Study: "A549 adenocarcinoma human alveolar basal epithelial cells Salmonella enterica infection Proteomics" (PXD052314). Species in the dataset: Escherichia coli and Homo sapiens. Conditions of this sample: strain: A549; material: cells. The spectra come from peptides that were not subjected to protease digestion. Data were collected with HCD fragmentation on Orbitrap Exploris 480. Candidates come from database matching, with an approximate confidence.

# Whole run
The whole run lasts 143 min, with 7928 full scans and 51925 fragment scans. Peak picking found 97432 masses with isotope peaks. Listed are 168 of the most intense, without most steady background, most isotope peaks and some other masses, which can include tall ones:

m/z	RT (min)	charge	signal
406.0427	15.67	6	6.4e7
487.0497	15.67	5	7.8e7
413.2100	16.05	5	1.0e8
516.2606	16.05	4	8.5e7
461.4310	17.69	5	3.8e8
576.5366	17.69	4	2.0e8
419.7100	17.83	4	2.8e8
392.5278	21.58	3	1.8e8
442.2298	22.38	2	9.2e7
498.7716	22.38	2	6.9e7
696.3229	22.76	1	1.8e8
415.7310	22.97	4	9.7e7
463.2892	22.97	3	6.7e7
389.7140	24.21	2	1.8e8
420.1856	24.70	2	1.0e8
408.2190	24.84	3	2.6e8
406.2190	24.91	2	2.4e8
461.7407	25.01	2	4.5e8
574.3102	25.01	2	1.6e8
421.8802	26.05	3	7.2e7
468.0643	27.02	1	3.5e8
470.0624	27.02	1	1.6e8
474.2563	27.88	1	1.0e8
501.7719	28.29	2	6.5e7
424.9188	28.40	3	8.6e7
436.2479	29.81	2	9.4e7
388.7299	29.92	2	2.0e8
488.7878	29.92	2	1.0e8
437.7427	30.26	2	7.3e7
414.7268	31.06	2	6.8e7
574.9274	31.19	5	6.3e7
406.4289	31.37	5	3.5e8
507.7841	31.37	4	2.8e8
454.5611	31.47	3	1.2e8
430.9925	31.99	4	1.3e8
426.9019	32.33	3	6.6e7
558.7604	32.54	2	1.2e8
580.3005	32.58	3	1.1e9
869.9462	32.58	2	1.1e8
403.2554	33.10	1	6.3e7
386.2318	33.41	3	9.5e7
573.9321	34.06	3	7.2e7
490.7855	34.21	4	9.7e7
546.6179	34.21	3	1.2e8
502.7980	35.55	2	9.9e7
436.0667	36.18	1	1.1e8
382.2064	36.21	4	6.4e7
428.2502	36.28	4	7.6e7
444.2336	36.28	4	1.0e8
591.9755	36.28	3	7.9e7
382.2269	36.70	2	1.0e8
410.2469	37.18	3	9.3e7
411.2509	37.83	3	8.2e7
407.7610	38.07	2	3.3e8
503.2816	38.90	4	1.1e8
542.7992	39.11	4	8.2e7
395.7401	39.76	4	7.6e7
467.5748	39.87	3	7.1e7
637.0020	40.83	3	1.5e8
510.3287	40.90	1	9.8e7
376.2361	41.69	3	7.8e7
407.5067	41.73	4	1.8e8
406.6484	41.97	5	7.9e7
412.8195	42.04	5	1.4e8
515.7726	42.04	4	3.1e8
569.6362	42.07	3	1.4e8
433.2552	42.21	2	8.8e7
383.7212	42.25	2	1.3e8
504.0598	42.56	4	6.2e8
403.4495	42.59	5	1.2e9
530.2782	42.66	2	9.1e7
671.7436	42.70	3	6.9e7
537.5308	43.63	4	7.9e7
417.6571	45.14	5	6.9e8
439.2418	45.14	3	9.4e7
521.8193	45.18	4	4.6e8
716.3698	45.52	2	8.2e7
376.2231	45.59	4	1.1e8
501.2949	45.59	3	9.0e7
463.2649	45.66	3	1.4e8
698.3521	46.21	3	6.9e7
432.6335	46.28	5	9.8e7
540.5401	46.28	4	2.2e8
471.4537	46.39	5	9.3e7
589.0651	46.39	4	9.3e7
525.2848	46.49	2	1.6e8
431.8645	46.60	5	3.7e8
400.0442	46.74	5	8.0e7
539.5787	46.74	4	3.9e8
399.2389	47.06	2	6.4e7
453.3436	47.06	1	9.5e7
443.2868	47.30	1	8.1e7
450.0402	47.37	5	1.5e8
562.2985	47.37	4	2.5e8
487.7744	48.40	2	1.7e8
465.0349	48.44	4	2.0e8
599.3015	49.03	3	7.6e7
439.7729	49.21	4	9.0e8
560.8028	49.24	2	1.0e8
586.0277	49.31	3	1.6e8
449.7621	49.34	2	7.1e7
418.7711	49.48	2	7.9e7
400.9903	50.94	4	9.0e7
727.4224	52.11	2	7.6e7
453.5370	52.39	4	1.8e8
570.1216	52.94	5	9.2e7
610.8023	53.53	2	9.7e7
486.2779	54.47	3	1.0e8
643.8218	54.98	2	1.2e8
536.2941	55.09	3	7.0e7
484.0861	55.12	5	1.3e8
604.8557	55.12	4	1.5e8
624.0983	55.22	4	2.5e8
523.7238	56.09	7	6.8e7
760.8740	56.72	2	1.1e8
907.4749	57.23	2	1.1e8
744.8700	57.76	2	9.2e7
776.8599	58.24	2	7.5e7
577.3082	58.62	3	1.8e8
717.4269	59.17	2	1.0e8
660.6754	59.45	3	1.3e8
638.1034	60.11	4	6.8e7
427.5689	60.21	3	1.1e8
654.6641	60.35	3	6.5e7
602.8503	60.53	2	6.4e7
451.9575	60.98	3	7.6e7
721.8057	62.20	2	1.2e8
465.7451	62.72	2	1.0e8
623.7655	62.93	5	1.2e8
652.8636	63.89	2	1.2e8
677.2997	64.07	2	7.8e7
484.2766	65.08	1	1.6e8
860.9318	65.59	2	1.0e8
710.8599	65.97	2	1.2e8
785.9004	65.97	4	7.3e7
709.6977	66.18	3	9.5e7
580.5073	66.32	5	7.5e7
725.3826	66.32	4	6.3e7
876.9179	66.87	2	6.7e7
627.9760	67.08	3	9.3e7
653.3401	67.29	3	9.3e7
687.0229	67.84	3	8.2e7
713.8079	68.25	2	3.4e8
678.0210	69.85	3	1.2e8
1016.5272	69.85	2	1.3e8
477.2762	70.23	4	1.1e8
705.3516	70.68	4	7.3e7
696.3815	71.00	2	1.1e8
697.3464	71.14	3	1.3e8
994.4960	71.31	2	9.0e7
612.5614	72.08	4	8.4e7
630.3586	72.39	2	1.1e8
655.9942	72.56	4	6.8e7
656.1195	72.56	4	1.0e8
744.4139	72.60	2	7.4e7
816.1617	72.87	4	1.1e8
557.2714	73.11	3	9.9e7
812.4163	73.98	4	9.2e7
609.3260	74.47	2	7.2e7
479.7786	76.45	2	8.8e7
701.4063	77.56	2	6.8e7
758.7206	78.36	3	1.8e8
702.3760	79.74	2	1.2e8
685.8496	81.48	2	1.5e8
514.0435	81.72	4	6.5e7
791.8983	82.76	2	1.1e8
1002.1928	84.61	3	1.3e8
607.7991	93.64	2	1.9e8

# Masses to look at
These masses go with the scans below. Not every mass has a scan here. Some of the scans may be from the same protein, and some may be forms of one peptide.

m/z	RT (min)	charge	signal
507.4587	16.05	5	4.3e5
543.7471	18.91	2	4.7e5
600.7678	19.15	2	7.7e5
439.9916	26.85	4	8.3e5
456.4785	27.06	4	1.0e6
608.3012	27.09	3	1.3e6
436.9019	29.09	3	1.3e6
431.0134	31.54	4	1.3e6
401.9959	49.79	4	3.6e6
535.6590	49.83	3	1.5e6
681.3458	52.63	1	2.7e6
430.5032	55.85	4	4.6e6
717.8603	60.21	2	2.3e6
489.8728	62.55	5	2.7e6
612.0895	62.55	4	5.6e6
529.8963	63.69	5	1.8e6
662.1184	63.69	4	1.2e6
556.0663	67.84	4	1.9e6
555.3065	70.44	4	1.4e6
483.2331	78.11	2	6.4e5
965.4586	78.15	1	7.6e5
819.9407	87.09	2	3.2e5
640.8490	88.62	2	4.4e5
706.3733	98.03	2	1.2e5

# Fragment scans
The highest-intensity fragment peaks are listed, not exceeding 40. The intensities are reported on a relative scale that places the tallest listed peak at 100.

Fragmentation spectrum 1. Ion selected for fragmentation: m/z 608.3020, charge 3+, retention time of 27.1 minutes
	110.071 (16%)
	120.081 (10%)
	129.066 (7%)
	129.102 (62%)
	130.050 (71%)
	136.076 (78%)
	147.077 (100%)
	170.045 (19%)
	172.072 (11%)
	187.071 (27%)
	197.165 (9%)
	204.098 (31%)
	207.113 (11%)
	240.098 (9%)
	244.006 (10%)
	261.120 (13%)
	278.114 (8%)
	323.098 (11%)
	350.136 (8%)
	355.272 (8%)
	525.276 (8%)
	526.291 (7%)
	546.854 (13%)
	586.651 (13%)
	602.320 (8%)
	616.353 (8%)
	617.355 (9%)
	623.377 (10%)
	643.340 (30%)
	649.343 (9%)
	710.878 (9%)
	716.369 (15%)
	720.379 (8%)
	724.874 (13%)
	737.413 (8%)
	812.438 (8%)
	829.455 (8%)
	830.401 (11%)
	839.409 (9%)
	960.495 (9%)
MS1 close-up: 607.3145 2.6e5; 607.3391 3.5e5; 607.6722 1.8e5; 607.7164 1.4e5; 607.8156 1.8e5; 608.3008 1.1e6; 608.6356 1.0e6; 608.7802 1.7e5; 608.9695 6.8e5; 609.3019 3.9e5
Best hit: KLIMHNKADYAYNGGQ (0.99)
Annotated peaks: 110.071 -> imm(H), 129.066 -> y1-H2O, 130.050 -> y1-NH3, 136.076 -> imm(Y), 147.077 -> y1, 172.072 -> int NG, 187.071 -> y2-NH3, 204.098 -> y2, 261.120 -> y3, 278.114 -> int YN, 350.136 -> int ADY, 355.272 -> b3, 526.291 -> b9²⁺, 643.340 -> b11²⁺, 724.874 -> b12²⁺, 737.413 -> b6, 830.401 -> b15-NH3²⁺

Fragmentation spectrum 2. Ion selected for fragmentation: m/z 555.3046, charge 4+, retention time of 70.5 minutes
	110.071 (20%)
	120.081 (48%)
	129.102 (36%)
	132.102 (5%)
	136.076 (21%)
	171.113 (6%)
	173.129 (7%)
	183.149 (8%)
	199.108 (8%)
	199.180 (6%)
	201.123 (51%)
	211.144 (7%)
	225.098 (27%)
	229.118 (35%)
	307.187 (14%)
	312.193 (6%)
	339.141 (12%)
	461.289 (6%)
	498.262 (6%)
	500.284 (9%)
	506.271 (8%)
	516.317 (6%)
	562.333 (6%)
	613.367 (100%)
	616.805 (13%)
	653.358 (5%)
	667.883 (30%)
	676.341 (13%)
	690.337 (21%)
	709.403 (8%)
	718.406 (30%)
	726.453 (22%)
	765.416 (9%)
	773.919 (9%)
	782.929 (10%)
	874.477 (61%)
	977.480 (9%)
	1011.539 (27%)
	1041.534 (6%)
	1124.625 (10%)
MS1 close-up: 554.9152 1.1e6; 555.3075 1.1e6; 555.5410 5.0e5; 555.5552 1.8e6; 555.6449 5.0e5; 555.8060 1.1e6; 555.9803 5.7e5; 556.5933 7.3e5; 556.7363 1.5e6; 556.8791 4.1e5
Best hit: SHNPEQKGVPTGFILPIRDI (0.90)
Annotated peaks: 110.071 -> imm(H), 120.081 -> imm(F), 132.102 -> y1, 171.113 -> int PT-CO, 183.149 -> int LP-CO, 199.108 -> int PT, 211.144 -> int LP, 225.098 -> b2, 229.118 -> y2-H2O, 307.187 -> y5²⁺, 339.141 -> b3, 498.262 -> b14³⁺, 516.317 -> y4, 613.367 -> y5, 616.805 -> b12²⁺, 690.337 -> b13²⁺, 726.453 -> y6, 977.480 -> b9

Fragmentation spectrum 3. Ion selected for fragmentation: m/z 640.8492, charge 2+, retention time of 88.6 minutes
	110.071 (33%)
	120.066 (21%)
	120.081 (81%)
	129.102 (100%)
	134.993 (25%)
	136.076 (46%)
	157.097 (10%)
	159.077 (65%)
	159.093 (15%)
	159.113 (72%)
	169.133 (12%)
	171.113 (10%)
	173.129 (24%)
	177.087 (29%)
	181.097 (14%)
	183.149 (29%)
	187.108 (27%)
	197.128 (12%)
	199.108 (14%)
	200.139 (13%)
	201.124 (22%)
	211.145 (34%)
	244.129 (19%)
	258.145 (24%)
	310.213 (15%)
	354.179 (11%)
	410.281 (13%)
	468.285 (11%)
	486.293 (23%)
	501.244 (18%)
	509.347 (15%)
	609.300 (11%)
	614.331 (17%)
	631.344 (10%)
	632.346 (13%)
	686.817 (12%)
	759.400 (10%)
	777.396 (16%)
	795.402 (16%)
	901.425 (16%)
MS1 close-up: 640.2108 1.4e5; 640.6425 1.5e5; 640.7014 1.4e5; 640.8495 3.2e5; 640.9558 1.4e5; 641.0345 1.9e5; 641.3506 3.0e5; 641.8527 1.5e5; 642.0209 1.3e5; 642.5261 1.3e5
Best hit: SVGAGFLYPLVGT (0.99)
Annotated peaks: 120.066 -> y1, 120.081 -> imm(F), 129.102 -> int VG-CO, 136.076 -> imm(Y), 157.097 -> int VG, 159.077 -> y2-H2O, 159.113 -> a2, 177.087 -> y2, 183.149 -> int PL-CO, 187.108 -> b2, 211.145 -> int PL, 244.129 -> b3, 258.145 -> y3-H2O, 310.213 -> int PLV, 354.179 -> b5-H2O, 468.285 -> y5-H2O, 486.293 -> y5, 501.244 -> b6-H2O, 614.331 -> b7-H2O, 631.344 -> y6-H2O, 632.346 -> b7, 777.396 -> b8-H2O, 795.402 -> b8

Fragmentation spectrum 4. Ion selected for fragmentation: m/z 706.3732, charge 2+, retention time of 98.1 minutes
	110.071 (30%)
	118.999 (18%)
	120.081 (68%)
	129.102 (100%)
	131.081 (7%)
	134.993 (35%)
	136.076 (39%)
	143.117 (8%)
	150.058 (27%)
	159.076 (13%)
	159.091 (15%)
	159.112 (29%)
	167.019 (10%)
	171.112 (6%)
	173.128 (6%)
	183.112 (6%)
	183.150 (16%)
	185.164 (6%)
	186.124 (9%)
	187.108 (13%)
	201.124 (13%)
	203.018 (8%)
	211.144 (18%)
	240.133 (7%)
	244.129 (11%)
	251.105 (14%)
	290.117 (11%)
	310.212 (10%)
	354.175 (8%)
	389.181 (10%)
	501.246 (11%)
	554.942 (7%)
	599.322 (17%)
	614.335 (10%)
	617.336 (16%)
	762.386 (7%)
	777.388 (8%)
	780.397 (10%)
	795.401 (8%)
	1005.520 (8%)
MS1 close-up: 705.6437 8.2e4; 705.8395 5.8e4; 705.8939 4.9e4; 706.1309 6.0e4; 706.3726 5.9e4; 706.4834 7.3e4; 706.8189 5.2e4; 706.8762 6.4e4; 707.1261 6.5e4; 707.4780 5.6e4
Compared with scan 3, this peptide measures about 131.05 Da heavier. Recurring here: that scan's b2, b3 and b8. Shifted by that mass: scan 3's y5 to 617.336 (y6 here).
Best hit: SVGAGFLYPLVGTM (0.90)
Annotated peaks: 120.081 -> imm(F), 131.081 -> int GT-CO, 136.076 -> imm(Y), 150.058 -> y1, 159.076 -> int GT, 159.112 -> a2, 183.150 -> int PL-CO, 187.108 -> b2, 211.144 -> int PL, 244.129 -> b3, 251.105 -> y2, 290.117 -> y3-H2O, 310.212 -> int PLV, 354.175 -> b5-H2O, 389.181 -> y4-H2O, 501.246 -> b6-H2O, 599.322 -> y6-H2O, 614.335 -> b7-H2O, 617.336 -> y6, 762.386 -> y7-H2O, 777.388 -> b8-H2O, 780.397 -> y7, 795.401 -> b8

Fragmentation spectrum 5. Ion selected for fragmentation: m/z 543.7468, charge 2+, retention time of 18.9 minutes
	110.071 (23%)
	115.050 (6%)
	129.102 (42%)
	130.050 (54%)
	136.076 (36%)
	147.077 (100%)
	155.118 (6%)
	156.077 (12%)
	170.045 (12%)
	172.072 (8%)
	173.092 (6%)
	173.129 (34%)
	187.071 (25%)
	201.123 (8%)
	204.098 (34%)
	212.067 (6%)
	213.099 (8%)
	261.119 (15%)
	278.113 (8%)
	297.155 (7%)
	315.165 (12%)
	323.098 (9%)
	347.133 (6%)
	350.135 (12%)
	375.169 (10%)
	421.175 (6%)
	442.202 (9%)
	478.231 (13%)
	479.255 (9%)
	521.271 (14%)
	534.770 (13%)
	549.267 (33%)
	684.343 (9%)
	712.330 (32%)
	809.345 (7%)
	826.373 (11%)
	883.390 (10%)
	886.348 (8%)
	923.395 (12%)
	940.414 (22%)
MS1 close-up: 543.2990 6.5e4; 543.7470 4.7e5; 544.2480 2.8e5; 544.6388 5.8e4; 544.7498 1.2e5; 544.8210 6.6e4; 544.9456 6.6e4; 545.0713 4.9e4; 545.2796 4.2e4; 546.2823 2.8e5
Relative to scan 1, this peptide measures about 736.41 Da lighter. Shared peaks include scan 1's y1, y2 and y3.
Best hit: KADYAYNGGQ (0.99)
Annotated peaks: 115.050 -> int GG, 130.050 -> y1-NH3, 136.076 -> imm(Y), 147.077 -> y1, 172.072 -> int NG, 187.071 -> y2-NH3, 204.098 -> y2, 261.119 -> y3, 278.113 -> int YN, 297.155 -> b3-H2O, 315.165 -> b3, 350.135 -> int ADY, 421.175 -> int ADYA, 442.202 -> b8²⁺, 478.231 -> b4, 521.271 -> a5, 549.267 -> b5, 712.330 -> b6, 809.345 -> b7-NH3, 826.373 -> b7, 883.390 -> b8, 923.395 -> b9-NH3, 940.414 -> b9

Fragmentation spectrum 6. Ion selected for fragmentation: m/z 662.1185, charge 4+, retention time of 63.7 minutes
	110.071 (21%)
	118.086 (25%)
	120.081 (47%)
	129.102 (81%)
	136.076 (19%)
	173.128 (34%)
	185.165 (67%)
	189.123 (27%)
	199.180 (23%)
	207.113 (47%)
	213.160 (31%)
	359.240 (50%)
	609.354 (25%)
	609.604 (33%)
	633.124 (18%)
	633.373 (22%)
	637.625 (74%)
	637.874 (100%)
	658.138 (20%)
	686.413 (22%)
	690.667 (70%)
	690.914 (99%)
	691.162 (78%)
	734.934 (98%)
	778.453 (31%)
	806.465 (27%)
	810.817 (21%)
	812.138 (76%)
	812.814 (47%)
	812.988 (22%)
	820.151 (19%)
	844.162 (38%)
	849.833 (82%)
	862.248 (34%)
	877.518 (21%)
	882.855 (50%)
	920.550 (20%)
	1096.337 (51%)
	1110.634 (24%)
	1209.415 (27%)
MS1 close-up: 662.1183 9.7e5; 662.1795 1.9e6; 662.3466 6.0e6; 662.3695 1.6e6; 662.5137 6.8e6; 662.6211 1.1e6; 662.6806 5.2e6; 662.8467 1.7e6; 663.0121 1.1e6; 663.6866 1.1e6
Best hit: SLSHNPEQKGVPTGFILPIRDIRA (0.60); alternatively something else (0.40)
Annotated peaks: 110.071 -> imm(H), 120.081 -> imm(F), 173.128 -> a2, 359.240 -> y3, 686.413 -> y12²⁺, 734.934 -> y13²⁺, 812.988 -> y15²⁺

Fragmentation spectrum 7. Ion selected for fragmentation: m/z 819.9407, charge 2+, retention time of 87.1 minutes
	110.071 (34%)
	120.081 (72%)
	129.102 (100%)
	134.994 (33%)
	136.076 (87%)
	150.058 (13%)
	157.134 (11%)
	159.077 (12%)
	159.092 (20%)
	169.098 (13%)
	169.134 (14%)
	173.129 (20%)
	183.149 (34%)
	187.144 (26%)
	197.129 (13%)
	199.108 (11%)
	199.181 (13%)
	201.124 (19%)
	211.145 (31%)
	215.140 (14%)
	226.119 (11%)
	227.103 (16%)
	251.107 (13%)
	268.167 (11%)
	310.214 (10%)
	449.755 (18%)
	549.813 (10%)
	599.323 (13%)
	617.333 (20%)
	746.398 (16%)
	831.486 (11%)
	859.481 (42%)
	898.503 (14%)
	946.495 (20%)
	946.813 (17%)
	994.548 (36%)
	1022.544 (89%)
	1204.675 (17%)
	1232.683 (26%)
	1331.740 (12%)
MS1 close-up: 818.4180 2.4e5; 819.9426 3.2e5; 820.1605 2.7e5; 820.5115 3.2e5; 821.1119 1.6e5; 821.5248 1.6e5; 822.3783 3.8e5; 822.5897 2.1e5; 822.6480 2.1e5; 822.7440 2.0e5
Relative to scan 4, the neutral mass is about 227.13 Da heavier. The peaks in common include that scan's y1, y2 and y6. Moved by the same mass: that scan's b8 to 1022.544 (b10 here).
Best hit: RASVGAGFLYPLVGTM (0.98)
Annotated peaks: 120.081 -> imm(F), 136.076 -> imm(Y), 150.058 -> y1, 251.107 -> y2, 310.214 -> int PLV, 599.323 -> b7, 617.333 -> y6, 746.398 -> b8, 831.486 -> a9, 859.481 -> b9, 994.548 -> a10, 1022.544 -> b10, 1232.683 -> b12, 1331.740 -> b13

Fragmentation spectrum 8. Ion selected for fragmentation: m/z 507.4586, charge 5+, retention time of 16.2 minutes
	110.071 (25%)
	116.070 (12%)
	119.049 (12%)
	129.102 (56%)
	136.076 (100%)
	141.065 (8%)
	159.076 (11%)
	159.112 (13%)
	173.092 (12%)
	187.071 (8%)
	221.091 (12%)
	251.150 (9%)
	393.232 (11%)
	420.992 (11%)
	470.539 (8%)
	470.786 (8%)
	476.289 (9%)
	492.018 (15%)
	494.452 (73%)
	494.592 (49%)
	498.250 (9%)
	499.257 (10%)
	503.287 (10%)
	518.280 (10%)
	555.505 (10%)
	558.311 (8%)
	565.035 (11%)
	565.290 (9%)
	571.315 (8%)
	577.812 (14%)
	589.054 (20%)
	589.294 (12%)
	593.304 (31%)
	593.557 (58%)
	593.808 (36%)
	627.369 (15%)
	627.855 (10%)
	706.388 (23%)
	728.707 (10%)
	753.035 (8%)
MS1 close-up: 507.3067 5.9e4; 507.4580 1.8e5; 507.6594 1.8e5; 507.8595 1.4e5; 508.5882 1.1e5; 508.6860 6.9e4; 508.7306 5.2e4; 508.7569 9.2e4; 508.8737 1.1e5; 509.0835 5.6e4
Best hit: YGEDDKNATKGTVNTEEKRKHI (0.60); alternatively something else (0.40)
Annotated peaks: 110.071 -> imm(H), 136.076 -> imm(Y), 221.091 -> b2, 251.150 -> y2-H2O, 571.315 -> y15³⁺, 577.812 -> y9²⁺, 706.388 -> y12²⁺, 728.707 -> y19³⁺

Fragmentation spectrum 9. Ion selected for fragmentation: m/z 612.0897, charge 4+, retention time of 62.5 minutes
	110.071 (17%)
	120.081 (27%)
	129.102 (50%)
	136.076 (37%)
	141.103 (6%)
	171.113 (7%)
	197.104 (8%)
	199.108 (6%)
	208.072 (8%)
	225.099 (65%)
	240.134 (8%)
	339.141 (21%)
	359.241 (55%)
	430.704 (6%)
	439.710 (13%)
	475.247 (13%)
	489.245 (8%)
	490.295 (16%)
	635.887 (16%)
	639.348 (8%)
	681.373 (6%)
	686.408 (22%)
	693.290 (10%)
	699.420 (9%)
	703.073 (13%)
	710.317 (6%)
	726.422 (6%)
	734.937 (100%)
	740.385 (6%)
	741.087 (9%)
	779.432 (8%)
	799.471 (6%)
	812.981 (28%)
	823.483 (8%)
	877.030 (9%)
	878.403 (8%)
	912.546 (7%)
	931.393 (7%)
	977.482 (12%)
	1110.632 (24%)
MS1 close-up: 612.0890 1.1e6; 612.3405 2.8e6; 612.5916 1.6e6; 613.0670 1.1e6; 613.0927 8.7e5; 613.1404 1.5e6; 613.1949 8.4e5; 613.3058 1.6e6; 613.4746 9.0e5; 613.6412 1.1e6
Against scan 2, this peptide measures about 227.14 Da heavier. Recurring here: that scan's b2, b3 and b9. Moved by the same mass: that scan's y1 to 359.241 (y3 here).
Best hit: SHNPEQKGVPTGFILPIRDIRA (0.90)
Annotated peaks: 110.071 -> imm(H), 120.081 -> imm(F), 171.113 -> int PT-CO, 197.104 -> a2, 199.108 -> int PT, 225.099 -> b2, 339.141 -> b3, 359.241 -> y3, 430.704 -> b8-H2O²⁺, 439.710 -> b8²⁺, 489.245 -> b9²⁺, 490.295 -> y13³⁺, 635.887 -> y11²⁺, 639.348 -> int PEQKGV, 686.408 -> y12²⁺, 693.290 -> b6, 703.073 -> y19³⁺, 726.422 -> y6-NH3, 734.937 -> y13²⁺, 741.087 -> y20³⁺, 812.981 -> y15²⁺, 823.483 -> y7-NH3, 877.030 -> y16²⁺, 977.482 -> b9

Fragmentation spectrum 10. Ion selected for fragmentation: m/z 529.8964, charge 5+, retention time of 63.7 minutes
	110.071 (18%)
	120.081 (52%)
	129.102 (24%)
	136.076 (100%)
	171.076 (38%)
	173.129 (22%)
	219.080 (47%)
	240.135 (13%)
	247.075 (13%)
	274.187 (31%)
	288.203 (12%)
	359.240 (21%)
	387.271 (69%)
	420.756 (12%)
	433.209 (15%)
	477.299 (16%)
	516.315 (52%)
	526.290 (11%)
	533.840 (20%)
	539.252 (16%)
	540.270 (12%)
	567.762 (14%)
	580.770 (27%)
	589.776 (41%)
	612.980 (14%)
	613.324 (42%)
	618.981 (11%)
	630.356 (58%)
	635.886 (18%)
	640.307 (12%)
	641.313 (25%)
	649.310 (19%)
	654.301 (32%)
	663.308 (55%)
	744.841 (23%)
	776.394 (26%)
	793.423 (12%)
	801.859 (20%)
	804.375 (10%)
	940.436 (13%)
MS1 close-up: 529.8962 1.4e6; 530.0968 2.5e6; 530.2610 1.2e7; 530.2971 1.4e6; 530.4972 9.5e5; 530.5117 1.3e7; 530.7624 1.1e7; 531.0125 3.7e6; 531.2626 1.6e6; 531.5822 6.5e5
Relative to scan 9, the neutral mass is about 200.12 Da heavier. Recurring here: that scan's y3 and y11²⁺. Moved by the same mass: that scan's b3 to 539.252 (b5 here).
Best hit: SLSHNPEQKGVPTGFILPIRDIRA (0.90)
Annotated peaks: 110.071 -> imm(H), 120.081 -> imm(F), 173.129 -> a2, 359.240 -> y3, 420.756 -> y7²⁺, 477.299 -> y8²⁺, 526.290 -> p-H2O⁵⁺, 533.840 -> y9²⁺, 539.252 -> b5, 635.886 -> y11²⁺
Probable second peptide in the scan: DMEKIWHHTFYNELRV [z=4] - 247.075 -> b2, 274.187 -> y2, 387.271 -> y3, 516.315 -> y4, 630.356 -> y5, 793.423 -> y6, 940.436 -> b7

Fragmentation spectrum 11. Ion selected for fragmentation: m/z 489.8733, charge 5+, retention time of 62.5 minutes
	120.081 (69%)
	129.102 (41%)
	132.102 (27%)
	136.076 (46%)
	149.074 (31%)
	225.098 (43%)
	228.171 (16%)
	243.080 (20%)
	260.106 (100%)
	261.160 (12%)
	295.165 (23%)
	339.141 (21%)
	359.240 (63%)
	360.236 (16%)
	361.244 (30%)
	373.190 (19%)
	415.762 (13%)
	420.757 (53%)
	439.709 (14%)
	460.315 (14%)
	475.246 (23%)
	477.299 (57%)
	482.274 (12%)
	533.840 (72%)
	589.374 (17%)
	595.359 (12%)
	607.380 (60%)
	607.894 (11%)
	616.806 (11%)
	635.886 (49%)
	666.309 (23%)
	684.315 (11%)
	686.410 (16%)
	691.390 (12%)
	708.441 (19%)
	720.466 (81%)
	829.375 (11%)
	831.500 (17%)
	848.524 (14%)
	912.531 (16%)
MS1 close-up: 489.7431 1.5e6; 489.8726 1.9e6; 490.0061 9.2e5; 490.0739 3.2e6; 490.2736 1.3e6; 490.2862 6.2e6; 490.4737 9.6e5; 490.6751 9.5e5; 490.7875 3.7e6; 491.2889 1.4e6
The same neutral mass as scan 9, in a different charge state and at about the same time. The peaks in common include that scan's b2, b3, b8²⁺, y3, y11²⁺ and y12²⁺.
Best hit: SHNPEQKGVPTGFILPIRDIRA (0.90)
Annotated peaks: 120.081 -> imm(F), 225.098 -> b2, 261.160 -> int FI, 339.141 -> b3, 359.240 -> y3, 420.757 -> y7²⁺, 439.709 -> b8²⁺, 477.299 -> y8²⁺, 482.274 -> int PIRD, 533.840 -> y9²⁺, 595.359 -> int PIRDI, 607.380 -> y10²⁺, 616.806 -> b12²⁺, 635.886 -> y11²⁺, 686.410 -> y12²⁺
Probable second peptide in the scan: MQIFVKTL [z=2] - 132.102 -> y1, 260.106 -> b2, 361.244 -> y3, 373.190 -> b3, 460.315 -> y4, 720.466 -> y6, 848.524 -> y7

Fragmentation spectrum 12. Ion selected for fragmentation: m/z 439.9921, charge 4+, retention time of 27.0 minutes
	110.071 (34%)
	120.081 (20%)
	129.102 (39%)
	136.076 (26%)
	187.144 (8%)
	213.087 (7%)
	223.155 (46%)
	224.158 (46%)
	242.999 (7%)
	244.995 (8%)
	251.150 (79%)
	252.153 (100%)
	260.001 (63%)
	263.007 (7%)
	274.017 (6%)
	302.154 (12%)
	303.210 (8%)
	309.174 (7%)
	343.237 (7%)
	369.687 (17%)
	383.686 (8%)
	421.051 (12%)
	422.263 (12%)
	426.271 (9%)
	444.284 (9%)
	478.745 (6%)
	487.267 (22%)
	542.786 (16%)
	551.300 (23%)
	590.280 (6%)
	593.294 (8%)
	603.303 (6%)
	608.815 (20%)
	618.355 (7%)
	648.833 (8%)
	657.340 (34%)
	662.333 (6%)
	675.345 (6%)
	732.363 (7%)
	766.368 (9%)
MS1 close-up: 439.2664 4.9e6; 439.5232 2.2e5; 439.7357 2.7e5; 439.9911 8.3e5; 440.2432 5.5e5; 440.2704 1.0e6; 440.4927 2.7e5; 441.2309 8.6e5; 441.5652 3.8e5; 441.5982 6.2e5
Best hit: KTLTPDQWARERQK (0.90)
Annotated peaks: 129.102 -> y1-H2O, 343.237 -> b3, 426.271 -> b4-H2O, 444.284 -> b4, 487.267 -> y7²⁺, 542.786 -> y8-NH3²⁺, 551.300 -> y8²⁺, 608.815 -> y9²⁺, 648.833 -> y10-NH3²⁺, 657.340 -> y10²⁺

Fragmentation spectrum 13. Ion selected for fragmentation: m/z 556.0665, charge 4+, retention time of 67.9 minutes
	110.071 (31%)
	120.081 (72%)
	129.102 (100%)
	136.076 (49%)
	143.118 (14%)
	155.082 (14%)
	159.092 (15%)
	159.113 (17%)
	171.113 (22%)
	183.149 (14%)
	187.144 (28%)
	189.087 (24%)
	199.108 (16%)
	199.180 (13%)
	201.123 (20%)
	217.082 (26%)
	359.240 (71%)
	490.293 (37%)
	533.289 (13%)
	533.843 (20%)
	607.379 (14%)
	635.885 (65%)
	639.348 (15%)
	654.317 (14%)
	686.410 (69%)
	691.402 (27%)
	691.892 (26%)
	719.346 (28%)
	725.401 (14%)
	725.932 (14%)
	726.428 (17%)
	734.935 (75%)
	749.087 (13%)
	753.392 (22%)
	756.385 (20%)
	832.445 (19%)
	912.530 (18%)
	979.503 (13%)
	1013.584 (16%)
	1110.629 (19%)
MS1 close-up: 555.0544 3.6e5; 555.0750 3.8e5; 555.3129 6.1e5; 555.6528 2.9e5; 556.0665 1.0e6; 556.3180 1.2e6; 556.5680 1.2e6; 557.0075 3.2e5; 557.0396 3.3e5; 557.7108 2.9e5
Compared with scan 9, this peptide measures about 224.09 Da lighter. Shared peaks include that scan's y3, y11²⁺, y12²⁺, y13²⁺ and y13³⁺. Shifted by that mass: that scan's b9 to 753.392 (b7 here).
Best hit: NPEQKGVPTGFILPIRDIRA (0.90)
Annotated peaks: 120.081 -> imm(F), 171.113 -> int PT-CO, 199.108 -> int PT, 359.240 -> y3, 490.293 -> y13³⁺, 533.843 -> y9²⁺, 607.379 -> y10²⁺, 635.885 -> y11²⁺, 639.348 -> int PEQKGV, 654.317 -> b6, 686.410 -> y12²⁺, 725.932 -> y13-H2O²⁺, 726.428 -> y6-NH3, 734.935 -> y13²⁺, 753.392 -> b7

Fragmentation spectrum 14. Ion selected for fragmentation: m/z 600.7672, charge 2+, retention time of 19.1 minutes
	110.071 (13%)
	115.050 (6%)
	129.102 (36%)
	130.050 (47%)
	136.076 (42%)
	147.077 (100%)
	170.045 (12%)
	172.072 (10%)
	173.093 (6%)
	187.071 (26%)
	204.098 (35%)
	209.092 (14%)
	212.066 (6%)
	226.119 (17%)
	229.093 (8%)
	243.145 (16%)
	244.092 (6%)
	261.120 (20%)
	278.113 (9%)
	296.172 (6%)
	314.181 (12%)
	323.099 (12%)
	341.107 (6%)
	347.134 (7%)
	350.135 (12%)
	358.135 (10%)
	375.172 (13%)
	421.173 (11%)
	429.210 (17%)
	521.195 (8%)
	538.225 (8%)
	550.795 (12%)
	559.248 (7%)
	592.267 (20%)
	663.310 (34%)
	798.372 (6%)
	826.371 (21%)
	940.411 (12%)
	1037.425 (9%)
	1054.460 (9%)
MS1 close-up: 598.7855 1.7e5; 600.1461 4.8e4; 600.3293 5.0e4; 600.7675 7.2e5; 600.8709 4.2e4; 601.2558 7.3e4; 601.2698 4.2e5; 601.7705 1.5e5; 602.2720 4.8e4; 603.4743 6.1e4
Compared with scan 5, the neutral mass is about 114.04 Da heavier. Shared peaks include scan 5's y1, y2 and y3. Shifted by that mass: scan 5's b3 to 429.210 (b4 here), b4 to 592.267 (b5 here), b5 to 663.310 (b6 here), b6 to 826.371 (b7 here), b7 to 940.411 (b8 here).
Best hit: NKADYAYNGGQ (0.99)
Annotated peaks: 115.050 -> int GG, 130.050 -> y1-NH3, 136.076 -> imm(Y), 147.077 -> y1, 172.072 -> int NG, 187.071 -> y2-NH3, 204.098 -> y2, 226.119 -> b2-NH3, 229.093 -> int NGG, 243.145 -> b2, 244.092 -> y3-NH3, 261.120 -> y3, 278.113 -> int YN, 296.172 -> b3-H2O, 314.181 -> b3, 350.135 -> int ADY, 358.135 -> y4-NH3, 421.173 -> int ADYA, 429.210 -> b4, 521.195 -> y5-NH3, 538.225 -> y5, 592.267 -> b5, 663.310 -> b6, 826.371 -> b7, 940.411 -> b8, 1037.425 -> b10-NH3, 1054.460 -> b10

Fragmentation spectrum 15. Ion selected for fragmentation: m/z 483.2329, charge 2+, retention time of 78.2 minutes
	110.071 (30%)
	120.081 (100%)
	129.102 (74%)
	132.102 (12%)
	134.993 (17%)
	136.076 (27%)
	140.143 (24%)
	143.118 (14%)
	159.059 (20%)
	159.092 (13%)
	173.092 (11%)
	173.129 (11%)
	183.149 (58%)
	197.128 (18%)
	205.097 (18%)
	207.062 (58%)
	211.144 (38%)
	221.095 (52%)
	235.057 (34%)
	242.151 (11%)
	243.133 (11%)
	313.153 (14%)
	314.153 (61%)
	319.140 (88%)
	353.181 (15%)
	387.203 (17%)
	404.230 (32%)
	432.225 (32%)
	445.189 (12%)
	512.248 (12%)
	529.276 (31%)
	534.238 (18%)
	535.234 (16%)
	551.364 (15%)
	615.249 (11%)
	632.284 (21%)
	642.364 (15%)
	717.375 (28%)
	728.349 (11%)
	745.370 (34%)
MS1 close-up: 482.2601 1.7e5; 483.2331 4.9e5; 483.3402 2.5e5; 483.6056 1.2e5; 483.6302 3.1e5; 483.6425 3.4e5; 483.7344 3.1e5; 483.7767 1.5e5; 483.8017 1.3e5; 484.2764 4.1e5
Best hit: FGNLPICMA (0.99)
Annotated peaks: 120.081 -> imm(F), 205.097 -> b2, 221.095 -> y2, 314.153 -> int PIC, 319.140 -> b3, 404.230 -> a4, 432.225 -> b4, 512.248 -> b5-NH3, 529.276 -> b5, 534.238 -> y5, 642.364 -> b6, 717.375 -> a7, 728.349 -> b7-NH3, 745.370 -> b7

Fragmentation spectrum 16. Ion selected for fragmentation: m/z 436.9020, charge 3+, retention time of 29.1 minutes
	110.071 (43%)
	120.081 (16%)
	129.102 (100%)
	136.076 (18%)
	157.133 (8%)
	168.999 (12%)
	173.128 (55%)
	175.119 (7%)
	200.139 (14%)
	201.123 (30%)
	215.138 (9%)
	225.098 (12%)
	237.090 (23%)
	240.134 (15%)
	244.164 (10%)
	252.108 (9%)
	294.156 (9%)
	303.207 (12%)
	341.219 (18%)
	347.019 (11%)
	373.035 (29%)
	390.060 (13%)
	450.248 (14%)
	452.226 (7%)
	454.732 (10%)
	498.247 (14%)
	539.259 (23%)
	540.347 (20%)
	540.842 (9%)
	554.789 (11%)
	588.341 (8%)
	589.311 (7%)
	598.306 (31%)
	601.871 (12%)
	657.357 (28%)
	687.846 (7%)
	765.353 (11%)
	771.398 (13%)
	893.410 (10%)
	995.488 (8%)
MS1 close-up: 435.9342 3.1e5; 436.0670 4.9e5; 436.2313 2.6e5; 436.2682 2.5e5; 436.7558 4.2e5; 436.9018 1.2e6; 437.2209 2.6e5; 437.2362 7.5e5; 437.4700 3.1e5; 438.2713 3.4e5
Best hit: LSLSHNPEQKGV (0.99)
Annotated peaks: 110.071 -> imm(H), 173.128 -> a2, 201.123 -> b2, 452.226 -> int LSHN, 454.732 -> y8²⁺, 498.247 -> y9²⁺, 554.789 -> y10²⁺, 598.306 -> y11²⁺, 657.357 -> y6, 771.398 -> y7, 995.488 -> y9

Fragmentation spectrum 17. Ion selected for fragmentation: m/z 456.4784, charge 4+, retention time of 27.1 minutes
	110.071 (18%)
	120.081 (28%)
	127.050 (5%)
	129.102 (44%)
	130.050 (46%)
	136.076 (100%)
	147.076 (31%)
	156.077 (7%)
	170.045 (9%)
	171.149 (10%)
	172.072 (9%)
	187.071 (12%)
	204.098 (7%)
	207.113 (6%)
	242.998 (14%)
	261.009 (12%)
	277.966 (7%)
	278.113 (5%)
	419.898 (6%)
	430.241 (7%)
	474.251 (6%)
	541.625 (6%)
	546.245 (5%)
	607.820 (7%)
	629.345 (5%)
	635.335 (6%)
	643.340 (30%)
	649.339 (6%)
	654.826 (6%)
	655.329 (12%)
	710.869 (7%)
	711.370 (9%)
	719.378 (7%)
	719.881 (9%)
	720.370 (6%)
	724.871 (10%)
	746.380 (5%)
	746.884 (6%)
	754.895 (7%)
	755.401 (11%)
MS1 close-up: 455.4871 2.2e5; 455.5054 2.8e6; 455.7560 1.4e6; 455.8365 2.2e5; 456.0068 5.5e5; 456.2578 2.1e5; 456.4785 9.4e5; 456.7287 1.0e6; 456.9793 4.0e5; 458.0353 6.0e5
The same neutral mass as scan 1, at another charge and at about the same time. Shared peaks include scan 1's b11²⁺, b12²⁺, y1 and y2.
Best hit: KLIMHNKADYAYNGGQ (0.90)
Annotated peaks: 110.071 -> imm(H), 130.050 -> y1-NH3, 136.076 -> imm(Y), 147.076 -> y1, 172.072 -> int NG, 187.071 -> y2-NH3, 204.098 -> y2, 278.113 -> int YN, 607.820 -> b10²⁺, 643.340 -> b11²⁺, 724.871 -> b12²⁺

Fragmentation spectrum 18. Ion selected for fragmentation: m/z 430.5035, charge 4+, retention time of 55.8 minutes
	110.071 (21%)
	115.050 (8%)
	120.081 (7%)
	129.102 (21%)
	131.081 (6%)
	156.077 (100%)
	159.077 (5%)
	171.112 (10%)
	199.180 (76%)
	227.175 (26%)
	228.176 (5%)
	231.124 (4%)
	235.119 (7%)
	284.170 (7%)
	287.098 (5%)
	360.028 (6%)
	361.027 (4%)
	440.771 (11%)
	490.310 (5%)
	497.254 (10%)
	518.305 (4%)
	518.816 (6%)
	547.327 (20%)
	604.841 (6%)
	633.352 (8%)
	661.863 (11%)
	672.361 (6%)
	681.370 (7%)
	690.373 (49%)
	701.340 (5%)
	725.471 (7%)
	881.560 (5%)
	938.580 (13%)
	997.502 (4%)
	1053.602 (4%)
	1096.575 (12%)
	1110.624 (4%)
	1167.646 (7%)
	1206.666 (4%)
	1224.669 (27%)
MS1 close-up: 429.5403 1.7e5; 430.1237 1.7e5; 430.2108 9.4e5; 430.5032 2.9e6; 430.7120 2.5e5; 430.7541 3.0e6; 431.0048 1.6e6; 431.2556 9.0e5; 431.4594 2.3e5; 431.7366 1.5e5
Best hit: LIIGGGDGGVLREVVKH (0.99)
Annotated peaks: 110.071 -> imm(H), 115.050 -> int GG, 156.077 -> y1, 171.112 -> int IG, 199.180 -> a2, 227.175 -> b2, 284.170 -> y2, 287.098 -> int GGGD, 440.771 -> y7²⁺, 490.310 -> y8²⁺, 518.816 -> y9²⁺, 547.327 -> y10²⁺, 604.841 -> y11²⁺, 633.352 -> y12²⁺, 661.863 -> y13²⁺, 681.370 -> y14-H2O²⁺, 690.373 -> y14²⁺

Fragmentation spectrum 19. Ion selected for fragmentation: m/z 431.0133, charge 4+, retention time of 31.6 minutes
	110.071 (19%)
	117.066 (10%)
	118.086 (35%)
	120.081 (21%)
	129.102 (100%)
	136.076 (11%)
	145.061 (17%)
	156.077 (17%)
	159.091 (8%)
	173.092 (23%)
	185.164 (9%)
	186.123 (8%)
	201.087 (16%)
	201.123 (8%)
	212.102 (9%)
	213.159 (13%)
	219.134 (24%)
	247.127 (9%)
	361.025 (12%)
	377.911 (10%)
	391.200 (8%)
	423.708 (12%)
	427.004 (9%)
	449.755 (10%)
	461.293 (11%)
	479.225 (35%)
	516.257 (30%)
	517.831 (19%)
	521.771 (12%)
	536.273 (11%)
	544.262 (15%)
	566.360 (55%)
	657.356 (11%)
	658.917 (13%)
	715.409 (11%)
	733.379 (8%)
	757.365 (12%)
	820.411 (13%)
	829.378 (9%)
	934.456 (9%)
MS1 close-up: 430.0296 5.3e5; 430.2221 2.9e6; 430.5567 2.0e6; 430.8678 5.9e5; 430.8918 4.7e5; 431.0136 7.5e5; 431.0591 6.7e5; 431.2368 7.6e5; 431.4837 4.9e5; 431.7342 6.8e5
Best hit: KFEGKPLLQRHRLV (0.90)
Annotated peaks: 110.071 -> imm(H), 118.086 -> y1, 120.081 -> imm(F), 213.159 -> y2-H2O, 377.911 -> y9³⁺, 461.293 -> y7²⁺, 517.831 -> y8²⁺, 566.360 -> y9²⁺, 658.917 -> y11²⁺

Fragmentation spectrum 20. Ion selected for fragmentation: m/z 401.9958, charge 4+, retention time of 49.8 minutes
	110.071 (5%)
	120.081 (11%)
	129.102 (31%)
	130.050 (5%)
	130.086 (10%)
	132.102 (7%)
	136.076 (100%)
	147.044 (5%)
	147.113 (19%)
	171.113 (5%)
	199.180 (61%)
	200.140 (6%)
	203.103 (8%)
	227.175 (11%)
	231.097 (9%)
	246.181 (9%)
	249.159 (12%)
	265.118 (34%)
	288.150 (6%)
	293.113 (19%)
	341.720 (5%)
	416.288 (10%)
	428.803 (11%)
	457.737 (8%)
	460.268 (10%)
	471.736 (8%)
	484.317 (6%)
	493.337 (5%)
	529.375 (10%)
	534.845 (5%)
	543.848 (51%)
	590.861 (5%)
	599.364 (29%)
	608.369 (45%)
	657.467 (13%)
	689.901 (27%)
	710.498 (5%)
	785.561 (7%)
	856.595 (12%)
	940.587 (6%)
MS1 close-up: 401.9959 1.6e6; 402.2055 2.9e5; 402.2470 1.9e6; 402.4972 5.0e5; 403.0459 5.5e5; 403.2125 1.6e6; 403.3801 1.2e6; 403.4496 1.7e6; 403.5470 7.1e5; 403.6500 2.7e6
Best hit: LIYETEAKKIGLVK (0.99)
Annotated peaks: 129.102 -> y1-H2O, 130.086 -> y1-NH3, 136.076 -> imm(Y), 147.113 -> y1, 171.113 -> int IG, 199.180 -> a2, 200.140 -> int AK, 203.103 -> int ET-CO, 227.175 -> b2, 231.097 -> int ET, 246.181 -> y2, 265.118 -> int YE-CO, 293.113 -> int YE, 416.288 -> y4, 428.803 -> y8²⁺, 460.268 -> y12³⁺, 484.317 -> y9-H2O²⁺, 529.375 -> y5, 534.845 -> y10-H2O²⁺, 543.848 -> y10²⁺, 599.364 -> y11-H2O²⁺, 608.369 -> y11²⁺, 657.467 -> y6, 689.901 -> y12²⁺, 785.561 -> y7, 856.595 -> y8

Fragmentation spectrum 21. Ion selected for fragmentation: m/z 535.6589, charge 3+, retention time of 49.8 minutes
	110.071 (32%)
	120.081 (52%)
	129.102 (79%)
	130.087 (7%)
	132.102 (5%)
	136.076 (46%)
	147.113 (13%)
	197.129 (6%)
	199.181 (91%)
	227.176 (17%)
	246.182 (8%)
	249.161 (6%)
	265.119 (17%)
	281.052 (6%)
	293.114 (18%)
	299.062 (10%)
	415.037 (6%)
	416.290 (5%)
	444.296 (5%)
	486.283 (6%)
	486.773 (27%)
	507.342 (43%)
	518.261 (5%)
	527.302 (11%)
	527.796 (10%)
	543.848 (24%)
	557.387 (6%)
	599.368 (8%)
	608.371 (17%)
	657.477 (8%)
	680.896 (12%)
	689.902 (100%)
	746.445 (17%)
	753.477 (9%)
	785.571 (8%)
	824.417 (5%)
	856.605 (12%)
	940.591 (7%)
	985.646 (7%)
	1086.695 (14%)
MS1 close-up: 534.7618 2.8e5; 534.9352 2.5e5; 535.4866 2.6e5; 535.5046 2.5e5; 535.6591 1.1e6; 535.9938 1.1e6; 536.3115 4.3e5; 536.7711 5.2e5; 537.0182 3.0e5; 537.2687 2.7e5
The same neutral mass as scan 20, in a different charge state and at about the same time. Shared peaks include that scan's y2, y4, y6, y7, y8, y10²⁺, y11²⁺ and y12²⁺.
Best hit: LIYETEAKKIGLVK (0.99)
Annotated peaks: 129.102 -> y1-H2O, 130.087 -> y1-NH3, 136.076 -> imm(Y), 147.113 -> y1, 199.181 -> a2, 227.176 -> b2, 246.182 -> y2, 265.119 -> int YE-CO, 293.114 -> int YE, 416.290 -> y4, 543.848 -> y10²⁺, 599.368 -> y11-H2O²⁺, 608.371 -> y11²⁺, 657.477 -> y6, 680.896 -> y12-H2O²⁺, 689.902 -> y12²⁺, 746.445 -> y13²⁺, 785.571 -> y7, 856.605 -> y8, 985.646 -> y9, 1086.695 -> y10

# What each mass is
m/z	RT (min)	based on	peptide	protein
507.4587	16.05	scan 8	YGEDDKNATKGTVNTEEKRKHI (uncertain)	RBM25, if the peptide is right
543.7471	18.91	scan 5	KADYAYNGGQ	UNC119B
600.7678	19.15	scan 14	NKADYAYNGGQ	UNC119B
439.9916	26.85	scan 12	KTLTPDQWARERQK	BOLA2
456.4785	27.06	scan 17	KLIMHNKADYAYNGGQ	UNC119B
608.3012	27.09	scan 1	KLIMHNKADYAYNGGQ	UNC119B
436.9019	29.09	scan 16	LSLSHNPEQKGV	MTHFD1
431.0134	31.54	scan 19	KFEGKPLLQRHRLV	BOLA2
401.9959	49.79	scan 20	LIYETEAKKIGLVK	RBM25
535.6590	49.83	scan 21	LIYETEAKKIGLVK	RBM25
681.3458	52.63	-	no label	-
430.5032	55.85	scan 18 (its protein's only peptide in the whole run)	LIIGGGDGGVLREVVKH	SRM (rests on one peptide)
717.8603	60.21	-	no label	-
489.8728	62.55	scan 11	SHNPEQKGVPTGFILPIRDIRA	MTHFD1
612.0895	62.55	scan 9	SHNPEQKGVPTGFILPIRDIRA	MTHFD1
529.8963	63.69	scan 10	SLSHNPEQKGVPTGFILPIRDIRA	MTHFD1
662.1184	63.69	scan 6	SLSHNPEQKGVPTGFILPIRDIRA (uncertain)	MTHFD1, if the peptide is right
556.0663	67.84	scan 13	NPEQKGVPTGFILPIRDIRA	MTHFD1
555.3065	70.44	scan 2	SHNPEQKGVPTGFILPIRDI	MTHFD1
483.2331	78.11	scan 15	FGNLPICMA	MTHFD1 (or a close relative)
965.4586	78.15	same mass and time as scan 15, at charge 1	FGNLPICMA	MTHFD1 (or a close relative)
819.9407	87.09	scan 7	RASVGAGFLYPLVGTM	MTHFD1
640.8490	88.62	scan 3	SVGAGFLYPLVGT	MTHFD1
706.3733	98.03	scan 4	SVGAGFLYPLVGTM	MTHFD1

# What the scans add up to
- Scans 1, 5, 14 and 17: 3 peptides of Protein unc-119 homolog B (UNC119B, A6NIH7). These scans cover residues 236-251 of its 251 residues.
- Scans 2, 3, 4, 7, 9, 10, 11, 13, 15 and 16: 9 peptides of C-1-tetrahydrofolate synthase, cytoplasmic (MTHFD1, P11586). These scans cover residues 857-865 and 869-907 of its 935 residues. 1 of the peptides could also come from a close relative. Scan 6 may belong here too.
- Scans 12 and 19: 2 peptides of BolA-like protein 2 (BOLA2, Q9H3K6). These scans cover residues 43-56 and 73-86 of its 86 residues.